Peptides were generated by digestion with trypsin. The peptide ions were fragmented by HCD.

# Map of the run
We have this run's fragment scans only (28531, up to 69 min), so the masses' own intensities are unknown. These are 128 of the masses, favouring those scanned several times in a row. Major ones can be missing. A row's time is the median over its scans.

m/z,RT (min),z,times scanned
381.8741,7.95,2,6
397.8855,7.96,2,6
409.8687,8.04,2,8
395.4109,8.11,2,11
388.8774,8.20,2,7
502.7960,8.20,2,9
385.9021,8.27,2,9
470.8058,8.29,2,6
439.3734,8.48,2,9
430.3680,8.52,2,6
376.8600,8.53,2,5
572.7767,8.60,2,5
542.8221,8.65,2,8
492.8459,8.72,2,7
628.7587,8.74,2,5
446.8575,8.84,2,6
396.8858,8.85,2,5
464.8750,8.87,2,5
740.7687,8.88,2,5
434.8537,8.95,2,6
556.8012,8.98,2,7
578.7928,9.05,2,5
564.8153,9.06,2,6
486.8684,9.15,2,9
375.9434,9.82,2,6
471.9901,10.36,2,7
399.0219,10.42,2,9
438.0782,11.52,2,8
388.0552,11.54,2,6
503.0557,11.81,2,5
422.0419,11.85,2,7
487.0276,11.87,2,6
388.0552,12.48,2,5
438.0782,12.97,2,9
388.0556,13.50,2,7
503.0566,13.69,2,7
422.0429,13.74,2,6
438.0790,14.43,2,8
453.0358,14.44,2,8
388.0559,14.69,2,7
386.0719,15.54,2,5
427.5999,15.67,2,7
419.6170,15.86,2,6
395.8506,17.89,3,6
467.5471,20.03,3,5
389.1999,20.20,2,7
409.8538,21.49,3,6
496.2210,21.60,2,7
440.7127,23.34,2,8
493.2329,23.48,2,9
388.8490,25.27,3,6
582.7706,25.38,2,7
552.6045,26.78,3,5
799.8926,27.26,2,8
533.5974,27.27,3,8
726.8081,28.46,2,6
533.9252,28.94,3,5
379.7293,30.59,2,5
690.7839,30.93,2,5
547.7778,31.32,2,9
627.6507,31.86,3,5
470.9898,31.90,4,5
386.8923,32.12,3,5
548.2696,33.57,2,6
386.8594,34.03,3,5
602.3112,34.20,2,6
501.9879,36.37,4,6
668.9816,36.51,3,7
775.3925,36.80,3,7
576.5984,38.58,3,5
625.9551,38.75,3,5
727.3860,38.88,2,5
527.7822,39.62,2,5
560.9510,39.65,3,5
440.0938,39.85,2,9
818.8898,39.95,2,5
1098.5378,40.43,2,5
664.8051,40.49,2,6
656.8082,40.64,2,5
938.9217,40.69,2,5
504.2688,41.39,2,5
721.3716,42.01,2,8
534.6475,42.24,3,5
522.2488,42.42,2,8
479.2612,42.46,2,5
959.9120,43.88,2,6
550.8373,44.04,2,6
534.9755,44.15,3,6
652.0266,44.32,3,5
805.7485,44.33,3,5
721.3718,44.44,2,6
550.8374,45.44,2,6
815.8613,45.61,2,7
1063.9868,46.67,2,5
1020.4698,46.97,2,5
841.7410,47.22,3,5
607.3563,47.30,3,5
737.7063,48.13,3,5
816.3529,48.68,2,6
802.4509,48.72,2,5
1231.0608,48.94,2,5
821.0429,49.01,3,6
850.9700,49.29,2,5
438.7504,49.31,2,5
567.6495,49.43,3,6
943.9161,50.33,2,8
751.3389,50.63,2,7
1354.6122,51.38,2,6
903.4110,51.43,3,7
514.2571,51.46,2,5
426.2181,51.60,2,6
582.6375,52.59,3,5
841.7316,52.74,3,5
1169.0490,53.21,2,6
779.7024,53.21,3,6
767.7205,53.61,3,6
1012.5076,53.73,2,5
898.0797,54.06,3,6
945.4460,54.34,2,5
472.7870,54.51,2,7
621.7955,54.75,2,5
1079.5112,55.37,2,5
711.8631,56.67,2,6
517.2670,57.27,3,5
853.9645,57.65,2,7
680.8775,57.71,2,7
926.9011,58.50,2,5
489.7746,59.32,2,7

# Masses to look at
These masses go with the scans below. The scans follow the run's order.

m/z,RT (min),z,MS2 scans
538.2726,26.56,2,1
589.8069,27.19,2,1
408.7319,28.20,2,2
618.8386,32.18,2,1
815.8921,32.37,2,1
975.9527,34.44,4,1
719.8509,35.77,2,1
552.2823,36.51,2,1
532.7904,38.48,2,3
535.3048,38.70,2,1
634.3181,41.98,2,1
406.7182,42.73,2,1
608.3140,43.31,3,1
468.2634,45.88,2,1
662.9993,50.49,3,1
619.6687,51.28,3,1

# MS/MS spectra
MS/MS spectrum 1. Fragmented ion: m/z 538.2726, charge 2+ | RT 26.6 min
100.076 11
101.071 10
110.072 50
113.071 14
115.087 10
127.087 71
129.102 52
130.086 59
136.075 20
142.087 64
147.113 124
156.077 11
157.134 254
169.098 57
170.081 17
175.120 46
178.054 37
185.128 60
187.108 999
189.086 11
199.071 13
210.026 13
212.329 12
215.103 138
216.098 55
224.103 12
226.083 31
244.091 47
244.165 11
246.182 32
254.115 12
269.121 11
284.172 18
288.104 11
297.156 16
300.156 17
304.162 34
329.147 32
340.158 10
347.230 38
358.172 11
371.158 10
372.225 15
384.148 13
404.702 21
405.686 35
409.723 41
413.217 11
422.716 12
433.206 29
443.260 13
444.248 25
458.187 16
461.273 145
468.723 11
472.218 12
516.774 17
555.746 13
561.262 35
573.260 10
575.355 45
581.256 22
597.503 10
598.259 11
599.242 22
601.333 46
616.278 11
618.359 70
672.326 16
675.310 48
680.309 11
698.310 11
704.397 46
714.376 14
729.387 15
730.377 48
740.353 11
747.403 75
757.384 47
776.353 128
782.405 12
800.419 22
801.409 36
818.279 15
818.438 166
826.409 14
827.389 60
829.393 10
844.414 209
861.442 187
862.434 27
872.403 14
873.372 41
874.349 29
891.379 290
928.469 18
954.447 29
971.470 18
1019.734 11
Marked peaks:
mz,ion
147.113,y1+ +K
246.182,y2+ +V
347.230,y3+ +T
461.273,y4+ +N
618.359,y5+ +R[+0.9840]
747.403,y6+ +E
861.442,y7+ +N
215.103,b2+ +DV
329.147,b3+ +N
458.187,b4+ +E
129.102,y1-H2O+
130.086,y1-NH3+
443.260,y4-H2O+
444.248,y4-NH3+
601.333,y5-NH3+
729.387,y6-H2O+
730.377,y6-NH3+
844.414,y7-NH3+
422.716,y7-NH3++
187.108,a2+
216.098,internal-NT
226.083,internal-NE-H2O
244.091,internal-NE
Matches:
1. DVNER[+0.9840]NTVK, 0.90

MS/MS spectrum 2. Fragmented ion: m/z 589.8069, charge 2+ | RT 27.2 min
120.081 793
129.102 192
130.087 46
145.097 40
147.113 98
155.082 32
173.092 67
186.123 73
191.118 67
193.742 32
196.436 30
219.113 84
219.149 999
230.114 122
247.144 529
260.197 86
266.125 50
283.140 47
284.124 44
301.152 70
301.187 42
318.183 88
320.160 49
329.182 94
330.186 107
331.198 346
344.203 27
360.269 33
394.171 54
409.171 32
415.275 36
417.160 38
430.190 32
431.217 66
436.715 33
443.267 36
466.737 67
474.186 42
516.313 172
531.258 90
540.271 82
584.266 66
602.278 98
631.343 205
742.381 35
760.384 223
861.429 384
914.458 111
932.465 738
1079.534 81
Marked peaks:
mz,ion
147.113,y1+ +K
331.198,y3+ +PS
516.313,y5+ +GK
631.343,y6+ +D
760.384,y7+ +E
861.429,y8+ +T
431.217,y8++
932.465,y9+ +A
466.737,y9++
1079.534,y10+ +F
540.271,y10++
247.144,b2+ +VF
318.183,b3+ +A
129.102,y1-H2O+
130.087,y1-NH3+
742.381,y7-H2O+
914.458,y9-H2O+
219.149,a2+
145.097,internal-AT-CO
155.082,internal-AT-H2O
173.092,internal-AT
186.123,internal-GK
191.118,internal-FA-CO
219.113,internal-FA
301.152,internal-DGK
320.160,internal-FAT
417.160,internal-ATED
430.190,internal-EDGK
120.081,imm(F)
Matches:
1. VFATEDGKPSK, 0.99

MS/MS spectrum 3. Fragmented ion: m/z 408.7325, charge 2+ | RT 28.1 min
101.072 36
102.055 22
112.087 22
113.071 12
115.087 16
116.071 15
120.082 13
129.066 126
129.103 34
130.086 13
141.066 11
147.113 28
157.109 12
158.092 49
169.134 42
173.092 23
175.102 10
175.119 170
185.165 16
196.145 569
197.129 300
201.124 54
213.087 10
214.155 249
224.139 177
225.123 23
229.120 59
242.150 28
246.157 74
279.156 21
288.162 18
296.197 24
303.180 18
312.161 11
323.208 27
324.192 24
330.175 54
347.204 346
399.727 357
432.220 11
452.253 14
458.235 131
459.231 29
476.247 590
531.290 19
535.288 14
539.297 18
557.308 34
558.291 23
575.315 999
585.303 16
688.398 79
Marked peaks:
mz,ion
175.119,y1+ +R
246.157,y2+ +A
347.204,y3+ +T
476.247,y4+ +E
575.315,y5+ +V
288.162,y5++
688.398,y6+ +I
242.150,b2+ +QI
157.109,y1-H2O+
158.092,y1-NH3+
330.175,y3-NH3+
458.235,y4-H2O+
557.308,y5-H2O+
558.291,y5-NH3+
279.156,y5-H2O++
224.139,b2-H2O+
225.123,b2-NH3+
323.208,b3-H2O+
324.192,b3-NH3+
452.253,b4-H2O+
101.072,a1+
214.155,a2+
399.727,p-H2O++
173.092,internal-TA
201.124,internal-VE-CO
229.120,internal-VE
102.055,imm(E)
112.087,imm(R-NH3)
Matches:
1. QIVETAR, 0.99

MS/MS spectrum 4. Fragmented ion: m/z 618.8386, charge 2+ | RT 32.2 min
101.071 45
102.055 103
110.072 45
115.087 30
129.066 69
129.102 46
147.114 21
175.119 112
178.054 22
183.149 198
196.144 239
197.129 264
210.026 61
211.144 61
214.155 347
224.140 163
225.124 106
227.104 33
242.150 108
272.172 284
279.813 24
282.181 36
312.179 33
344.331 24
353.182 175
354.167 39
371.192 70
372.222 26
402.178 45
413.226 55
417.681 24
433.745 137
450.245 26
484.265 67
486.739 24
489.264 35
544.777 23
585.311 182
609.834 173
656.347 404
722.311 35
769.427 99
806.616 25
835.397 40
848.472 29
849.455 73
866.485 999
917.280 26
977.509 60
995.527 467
Marked peaks:
mz,ion
175.119,y1+ +R
312.179,y2+ +H
413.226,y3+ +T
484.265,y4+ +A
585.311,y5+ +T
656.347,y6+ +A
769.427,y7+ +I
866.485,y8+ +P
433.745,y8++
995.527,y9+ +E
242.150,b2+ +QI
371.192,b3+ +E
848.472,y8-H2O+
849.455,y8-NH3+
977.509,y9-H2O+
489.264,y9-H2O++
224.140,b2-H2O+
225.124,b2-NH3+
353.182,b3-H2O+
354.167,b3-NH3+
101.071,a1+
214.155,a2+
609.834,p-H2O++
183.149,internal-PI-CO
211.144,internal-PI
227.104,internal-EP
282.181,internal-PIA
102.055,imm(E)
110.072,imm(H)
Matches:
1. QIEPIATATHR, 0.99

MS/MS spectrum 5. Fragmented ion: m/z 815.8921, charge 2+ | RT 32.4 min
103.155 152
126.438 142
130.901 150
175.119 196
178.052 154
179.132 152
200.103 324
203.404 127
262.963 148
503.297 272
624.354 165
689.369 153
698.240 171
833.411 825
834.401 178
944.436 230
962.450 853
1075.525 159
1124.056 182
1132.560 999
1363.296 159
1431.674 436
Marked peaks:
mz,ion
175.119,y1+ +R
503.297,y4+ +SLQ
689.369,y6+ +GE
833.411,y8+ +GS
962.450,y9+ +E
1075.525,y10+ +I
1132.560,y11+ +G
1431.674,y14+ +GNQ
200.103,b2+ +AQ
944.436,y9-H2O+
Matches:
1. AQGNQGIEGSGESLQR, 0.99

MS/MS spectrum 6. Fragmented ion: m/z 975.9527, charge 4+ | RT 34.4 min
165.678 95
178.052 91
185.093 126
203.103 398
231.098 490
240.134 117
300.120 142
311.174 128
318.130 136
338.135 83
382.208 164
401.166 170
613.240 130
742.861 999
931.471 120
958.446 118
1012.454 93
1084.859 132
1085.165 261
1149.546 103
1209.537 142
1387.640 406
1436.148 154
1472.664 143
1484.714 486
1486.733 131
Marked peaks:
mz,ion
203.103,y3++ +EEK
931.471,y8+
1484.714,y13+
742.861,y13++
231.098,b2+ +TE
318.130,b3+ +S
300.120,b3-H2O+
401.166,b4-H2O+
1012.454,b11-H2O+
240.134,internal-PAA
311.174,internal-PAAA
382.208,internal-PAAAA
Matches:
1. TESTETPAAAAPEKTPTEN[+0.9840]GTTETPPEETPEKATEEK, 0.60

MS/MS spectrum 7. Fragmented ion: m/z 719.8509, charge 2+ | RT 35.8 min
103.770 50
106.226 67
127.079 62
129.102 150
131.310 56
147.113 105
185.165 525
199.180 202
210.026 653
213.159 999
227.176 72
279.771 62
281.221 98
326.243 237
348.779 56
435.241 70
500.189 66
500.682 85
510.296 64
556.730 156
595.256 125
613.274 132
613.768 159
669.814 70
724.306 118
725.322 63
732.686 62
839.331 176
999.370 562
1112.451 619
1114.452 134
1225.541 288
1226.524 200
Marked peaks:
mz,ion
147.113,y1+ +K
435.241,y3+ +C[+57.0215]K
724.306,y5+ +EC[+57.0215]
839.331,y6+ +D
999.370,y7+ +C[+57.0215]
500.189,y7++
1112.451,y8+ +L
556.730,y8++
1225.541,y9+ +I
613.274,y9++
669.814,y10++ +L
213.159,b2+ +VL
326.243,b3+ +I
129.102,y1-H2O+
185.165,a2+
199.180,internal-LI-CO
227.176,internal-LI
Matches:
1. VLILC[+57.0215]DEC[+57.0215]C[+57.0215]KK with an M+1 precursor, 0.99

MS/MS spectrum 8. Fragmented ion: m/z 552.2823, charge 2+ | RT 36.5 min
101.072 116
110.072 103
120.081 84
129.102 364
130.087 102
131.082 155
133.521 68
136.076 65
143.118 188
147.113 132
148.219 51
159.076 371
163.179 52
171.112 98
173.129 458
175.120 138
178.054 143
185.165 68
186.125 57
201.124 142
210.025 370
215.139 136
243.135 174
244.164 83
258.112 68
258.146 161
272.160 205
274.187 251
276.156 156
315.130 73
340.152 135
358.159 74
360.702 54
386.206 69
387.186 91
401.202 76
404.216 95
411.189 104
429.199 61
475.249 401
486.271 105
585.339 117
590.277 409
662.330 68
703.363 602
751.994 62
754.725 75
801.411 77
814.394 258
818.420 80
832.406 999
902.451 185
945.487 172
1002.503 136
Marked peaks:
mz,ion
147.113,y1+ +K
276.156,y2+ +E
404.216,y3+ +Q
475.249,y4+ +A
590.277,y5+ +D
703.363,y6+ +L
832.406,y7+ +E
945.487,y8+ +I
1002.503,y9+ +G
159.076,b2+ +TG
272.160,b3+ +I
401.202,b4+ +E
129.102,y1-H2O+
130.087,y1-NH3+
258.146,y2-H2O+
386.206,y3-H2O+
387.186,y3-NH3+
814.394,y7-H2O+
131.082,a2+
244.164,a3+
143.118,internal-GI-CO
171.112,internal-GI
215.139,internal-IE-CO
243.135,internal-IE
315.130,internal-DAQ
340.152,internal-ELD-H2O
358.159,internal-ELD
429.199,internal-ELDA
101.072,imm(Q)
Matches:
1. TGIELDAQEK, 0.99

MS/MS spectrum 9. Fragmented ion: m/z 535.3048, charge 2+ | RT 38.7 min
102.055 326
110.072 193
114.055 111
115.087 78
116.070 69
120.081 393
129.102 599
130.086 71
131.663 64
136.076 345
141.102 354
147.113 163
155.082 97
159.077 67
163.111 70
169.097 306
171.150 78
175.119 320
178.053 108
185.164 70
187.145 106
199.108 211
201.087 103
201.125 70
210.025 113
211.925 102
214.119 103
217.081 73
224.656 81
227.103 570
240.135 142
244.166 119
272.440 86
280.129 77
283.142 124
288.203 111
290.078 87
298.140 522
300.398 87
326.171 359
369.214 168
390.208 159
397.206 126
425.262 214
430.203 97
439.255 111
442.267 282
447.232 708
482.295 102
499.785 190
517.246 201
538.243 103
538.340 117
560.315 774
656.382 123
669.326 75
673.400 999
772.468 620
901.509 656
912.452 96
Marked peaks:
mz,ion
175.119,y1+ +R
390.208,y3+ +SQ
447.232,y4+ +G
560.315,y5+ +L
673.400,y6+ +L
772.468,y7+ +V
901.509,y8+ +E
499.785,y9++ +P
169.097,b2+ +AP
298.140,b3+ +E
397.206,b4+ +V
430.203,y4-NH3+
280.129,b3-H2O+
141.102,a2+
369.214,a4+
199.108,internal-PE-CO
227.103,internal-PE
326.171,internal-PEV
439.255,internal-PEVL
102.055,imm(E)
Matches:
1. APEVLLGSQR, 0.99

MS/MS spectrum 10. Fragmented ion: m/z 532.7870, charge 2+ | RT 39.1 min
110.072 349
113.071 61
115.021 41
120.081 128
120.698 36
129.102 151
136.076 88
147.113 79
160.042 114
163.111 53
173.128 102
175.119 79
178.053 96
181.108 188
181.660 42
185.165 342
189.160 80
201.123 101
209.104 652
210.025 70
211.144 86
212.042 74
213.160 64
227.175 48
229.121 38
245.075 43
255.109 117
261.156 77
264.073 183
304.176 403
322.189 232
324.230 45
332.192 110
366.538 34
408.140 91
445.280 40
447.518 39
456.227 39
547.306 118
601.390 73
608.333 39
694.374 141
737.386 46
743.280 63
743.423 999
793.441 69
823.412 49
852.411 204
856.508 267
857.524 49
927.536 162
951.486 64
Marked peaks:
mz,ion
147.113,y1+ +K
261.156,y2+ +N
332.192,y3+ +A
445.280,y4+ +L
608.333,y5+ +Y
737.386,y6+ +E
852.411,y7+ +D
951.486,y8+ +V
213.160,b2+ +LV
129.102,y1-H2O+
185.165,a2+
136.076,imm(Y)
Matches:
1. LVDEYLANK, 0.99

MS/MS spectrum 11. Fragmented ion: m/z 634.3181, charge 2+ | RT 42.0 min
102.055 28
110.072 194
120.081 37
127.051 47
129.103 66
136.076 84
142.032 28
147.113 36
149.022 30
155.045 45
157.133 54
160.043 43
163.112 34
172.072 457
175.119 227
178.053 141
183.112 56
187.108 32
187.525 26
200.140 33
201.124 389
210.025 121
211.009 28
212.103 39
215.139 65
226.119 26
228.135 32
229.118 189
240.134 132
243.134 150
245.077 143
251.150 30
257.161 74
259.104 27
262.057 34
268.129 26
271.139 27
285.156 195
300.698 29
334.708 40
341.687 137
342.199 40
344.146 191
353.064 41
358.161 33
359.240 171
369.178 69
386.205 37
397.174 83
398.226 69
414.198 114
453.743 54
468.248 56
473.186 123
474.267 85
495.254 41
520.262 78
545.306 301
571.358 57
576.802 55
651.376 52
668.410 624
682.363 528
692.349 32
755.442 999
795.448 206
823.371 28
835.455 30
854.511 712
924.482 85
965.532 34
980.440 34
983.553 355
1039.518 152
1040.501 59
Marked peaks:
mz,ion
175.119,y1+ +R
359.240,y3+ +AL
474.267,y4+ +D
545.306,y5+ +A
682.363,y6+ +H
341.687,y6++
795.448,y7+ +L
398.226,y7++
924.482,y8+ +E
1039.518,y9+ +D
520.262,y9++
576.802,y10++ +L
229.118,b2+ +DL
344.146,b3+ +D
473.186,b4+ +E
980.440,b9+
453.743,y8-H2O++
201.124,a2+
358.161,internal-LDE
102.055,imm(E)
110.072,imm(H)
Matches:
1. DLDELHADALR, 0.99

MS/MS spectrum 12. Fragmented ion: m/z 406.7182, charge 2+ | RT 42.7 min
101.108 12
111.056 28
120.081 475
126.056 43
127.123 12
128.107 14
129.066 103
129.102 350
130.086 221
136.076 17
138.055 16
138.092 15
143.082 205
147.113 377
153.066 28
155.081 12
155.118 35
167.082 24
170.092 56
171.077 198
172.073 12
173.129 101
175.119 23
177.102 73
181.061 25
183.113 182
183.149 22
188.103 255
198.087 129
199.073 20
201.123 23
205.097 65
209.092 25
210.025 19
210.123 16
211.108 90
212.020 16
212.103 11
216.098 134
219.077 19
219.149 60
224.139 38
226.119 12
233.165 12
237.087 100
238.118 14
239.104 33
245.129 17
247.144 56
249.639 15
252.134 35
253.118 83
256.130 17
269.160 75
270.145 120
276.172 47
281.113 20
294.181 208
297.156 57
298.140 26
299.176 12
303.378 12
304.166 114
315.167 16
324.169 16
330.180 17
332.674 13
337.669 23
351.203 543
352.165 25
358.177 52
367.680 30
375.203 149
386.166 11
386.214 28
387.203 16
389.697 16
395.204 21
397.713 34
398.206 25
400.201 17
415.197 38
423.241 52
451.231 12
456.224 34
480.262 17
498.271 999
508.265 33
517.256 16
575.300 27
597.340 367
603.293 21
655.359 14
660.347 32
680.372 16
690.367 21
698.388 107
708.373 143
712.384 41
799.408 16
Marked peaks:
mz,ion
147.113,y1+ +K
294.181,y2+ +F
351.203,y3+ +G
498.271,y4+ +F
249.639,y4++
597.340,y5+ +V
299.176,y5++
698.388,y6+ +T
216.098,b2+ +NT
315.167,b3+ +V
129.102,y1-H2O+
130.086,y1-NH3+
276.172,y2-H2O+
480.262,y4-H2O+
680.372,y6-H2O+
198.087,b2-H2O+
199.073,b2-NH3+
297.156,b3-H2O+
298.140,b3-NH3+
188.103,a2+
397.713,p-H2O++
398.206,p-NH3++
173.129,internal-TV-CO
177.102,internal-FG-CO
183.113,internal-TV-H2O
201.123,internal-TV
205.097,internal-FG
219.149,internal-VF-CO
247.144,internal-VF
304.166,internal-VFG
352.165,internal-FGF
451.231,internal-VFGF
101.108,imm(K)
120.081,imm(F)
Matches:
1. NTVFGFK, 0.99

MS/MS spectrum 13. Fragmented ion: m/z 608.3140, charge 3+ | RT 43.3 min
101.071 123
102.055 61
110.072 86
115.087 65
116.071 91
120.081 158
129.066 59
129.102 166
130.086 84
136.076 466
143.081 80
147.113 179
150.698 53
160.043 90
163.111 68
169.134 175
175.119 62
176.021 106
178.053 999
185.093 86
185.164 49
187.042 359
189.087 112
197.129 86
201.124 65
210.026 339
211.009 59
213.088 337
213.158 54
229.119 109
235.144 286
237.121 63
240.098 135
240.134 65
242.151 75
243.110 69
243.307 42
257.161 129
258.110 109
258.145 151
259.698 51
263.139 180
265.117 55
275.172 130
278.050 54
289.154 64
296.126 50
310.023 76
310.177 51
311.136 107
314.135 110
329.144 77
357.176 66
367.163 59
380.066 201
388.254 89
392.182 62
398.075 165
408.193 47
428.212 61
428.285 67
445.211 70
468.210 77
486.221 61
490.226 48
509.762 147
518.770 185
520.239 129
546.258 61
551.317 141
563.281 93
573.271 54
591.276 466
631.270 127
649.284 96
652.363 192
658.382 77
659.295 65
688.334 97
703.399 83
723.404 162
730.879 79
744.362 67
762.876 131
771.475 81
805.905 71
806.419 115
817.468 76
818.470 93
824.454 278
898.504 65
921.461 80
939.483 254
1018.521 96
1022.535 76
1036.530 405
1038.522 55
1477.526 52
Marked peaks:
mz,ion
147.113,y1+ +K
275.172,y2+ +Q
388.254,y3+ +I
551.317,y4+ +Y
652.363,y5+ +T
723.404,y6+ +A
824.454,y7+ +T
939.483,y8+ +D
1036.530,y9+ +P
518.770,y9++
263.139,b2+ +YV
392.182,b3+ +E
520.239,b4+ +Q
591.276,b5+ +A
688.334,b6+ +P
129.102,y1-H2O+
130.086,y1-NH3+
257.161,y2-H2O+
258.145,y2-NH3+
921.461,y8-H2O+
1018.521,y9-H2O+
509.762,y9-H2O++
573.271,b5-H2O+
235.144,a2+
563.281,a5+
296.126,internal-PDT-H2O
311.136,internal-EQA-H2O
314.135,internal-PDT
329.144,internal-EQA
357.176,internal-VEQ
428.212,internal-VEQA
486.221,internal-PDTAT
649.284,internal-PDTATY
101.071,imm(Q)
102.055,imm(E)
136.076,imm(Y)
Matches:
1. YVEQAPVPDTATYIQK, 0.99

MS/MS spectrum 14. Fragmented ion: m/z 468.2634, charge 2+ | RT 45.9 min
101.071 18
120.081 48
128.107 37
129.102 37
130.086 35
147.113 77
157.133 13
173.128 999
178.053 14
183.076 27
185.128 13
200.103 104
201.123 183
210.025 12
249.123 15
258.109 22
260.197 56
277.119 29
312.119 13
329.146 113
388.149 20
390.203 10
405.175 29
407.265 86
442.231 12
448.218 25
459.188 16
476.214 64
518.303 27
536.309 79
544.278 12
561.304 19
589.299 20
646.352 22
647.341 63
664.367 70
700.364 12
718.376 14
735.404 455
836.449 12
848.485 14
Marked peaks:
mz,ion
147.113,y1+ +K
260.197,y2+ +L
407.265,y3+ +F
536.309,y4+ +E
664.367,y5+ +Q
735.404,y6+ +A
848.485,y7+ +L
201.123,b2+ +SL
129.102,y1-H2O+
130.086,y1-NH3+
518.303,y4-H2O+
646.352,y5-H2O+
647.341,y5-NH3+
718.376,y6-NH3+
173.128,a2+
157.133,internal-LA-CO
185.128,internal-LA
200.103,internal-AQ
249.123,internal-EF-CO
258.109,internal-QE
277.119,internal-EF
329.146,internal-AQE
390.203,internal-EFL
405.175,internal-QEF
442.231,internal-LAQE
476.214,internal-AQEF
101.071,imm(Q)
120.081,imm(F)
Matches:
1. SLAQEFLK, 0.99

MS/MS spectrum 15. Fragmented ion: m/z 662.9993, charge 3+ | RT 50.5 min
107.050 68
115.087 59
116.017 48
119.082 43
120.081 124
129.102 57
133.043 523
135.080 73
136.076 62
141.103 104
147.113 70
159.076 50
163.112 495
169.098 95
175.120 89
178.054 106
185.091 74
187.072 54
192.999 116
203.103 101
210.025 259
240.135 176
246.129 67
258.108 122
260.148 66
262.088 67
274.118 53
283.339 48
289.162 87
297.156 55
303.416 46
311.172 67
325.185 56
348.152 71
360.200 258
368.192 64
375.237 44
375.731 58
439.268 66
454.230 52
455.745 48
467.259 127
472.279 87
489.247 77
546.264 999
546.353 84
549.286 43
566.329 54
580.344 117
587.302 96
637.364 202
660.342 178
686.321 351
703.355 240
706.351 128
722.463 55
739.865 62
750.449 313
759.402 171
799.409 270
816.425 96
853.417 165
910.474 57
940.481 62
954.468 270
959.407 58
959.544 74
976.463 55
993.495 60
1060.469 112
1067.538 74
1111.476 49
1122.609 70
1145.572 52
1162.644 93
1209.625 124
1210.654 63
Marked peaks:
mz,ion
175.120,y1+ +R
289.162,y3+ +GG
360.200,y4+ +A
489.247,y5+ +E
546.264,y6+ +G
703.355,y7+ +R[+0.9840]
816.425,y8+ +L
976.463,y9+ +C[+57.0215]
169.098,b2+ +AP
240.135,b3+ +A
311.172,b4+ +A
368.192,b5+ +G
467.259,b6+ +V
580.344,b7+ +L
637.364,b8+ +G
750.449,b9+ +L
910.474,b10+ +C[+57.0215]
686.321,y7-NH3+
799.409,y8-NH3+
1060.469,y10-NH3+
141.103,a2+
439.268,a6+
159.076,internal-GE-CO
187.072,internal-GE
258.108,internal-GEA
262.088,internal-C[+57.0215]T
297.156,internal-PAAG
133.043,imm(C(cam))
Matches:
1. APAAGVLGLC[+57.0215]TC[+57.0215]LR[+0.9840]GEAGGR, 0.90

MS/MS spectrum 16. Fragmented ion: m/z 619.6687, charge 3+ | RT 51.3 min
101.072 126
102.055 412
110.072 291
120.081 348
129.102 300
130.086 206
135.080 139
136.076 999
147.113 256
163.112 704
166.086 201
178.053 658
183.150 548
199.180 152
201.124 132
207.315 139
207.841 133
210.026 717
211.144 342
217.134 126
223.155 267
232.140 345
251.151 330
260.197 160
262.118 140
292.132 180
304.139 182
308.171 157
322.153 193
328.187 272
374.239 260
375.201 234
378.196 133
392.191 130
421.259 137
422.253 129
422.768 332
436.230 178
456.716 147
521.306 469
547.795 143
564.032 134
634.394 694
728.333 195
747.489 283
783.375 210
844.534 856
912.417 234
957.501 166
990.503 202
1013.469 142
Marked peaks:
mz,ion
147.113,y1+ +K
260.197,y2+ +L
374.239,y3+ +N
521.306,y4+ +F
634.394,y5+ +L
747.489,y6+ +I
844.534,y7+ +P
422.768,y7++
322.153,b3+ +SPH
783.375,b7+
392.191,b7++
912.417,b8+ +E
456.716,b8++
1013.469,b9+ +T
129.102,y1-H2O+
130.086,y1-NH3+
304.139,b3-H2O+
183.150,internal-PI-CO
211.144,internal-PI
223.155,internal-HI-CO
251.151,internal-HI
262.118,internal-FN
292.132,internal-QY
308.171,internal-HIG
375.201,internal-LFN
436.230,internal-HIGQ
101.072,imm(Q)
102.055,imm(E)
110.072,imm(H)
120.081,imm(F)
136.076,imm(Y)
Matches:
1. SPHIGQYETPILFNLK, 0.99

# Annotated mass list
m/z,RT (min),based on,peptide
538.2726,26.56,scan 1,DVNER[+0.9840]NTVK
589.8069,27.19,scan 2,VFATEDGKPSK
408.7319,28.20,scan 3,QIVETAR
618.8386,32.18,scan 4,QIEPIATATHR
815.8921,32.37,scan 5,AQGNQGIEGSGESLQR
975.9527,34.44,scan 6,TESTETPAAAAPEKTPTEN[+0.9840]GTTETPPEETPEKATEEK (uncertain)
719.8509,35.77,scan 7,VLILC[+57.0215]DEC[+57.0215]C[+57.0215]KK with an M+1 precursor
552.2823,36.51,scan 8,TGIELDAQEK
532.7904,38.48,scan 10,LVDEYLANK
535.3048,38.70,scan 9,APEVLLGSQR
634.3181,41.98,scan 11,DLDELHADALR
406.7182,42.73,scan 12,NTVFGFK
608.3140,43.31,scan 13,YVEQAPVPDTATYIQK
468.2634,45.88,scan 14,SLAQEFLK
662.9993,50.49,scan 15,APAAGVLGLC[+57.0215]TC[+57.0215]LR[+0.9840]GEAGGR
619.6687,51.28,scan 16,SPHIGQYETPILFNLK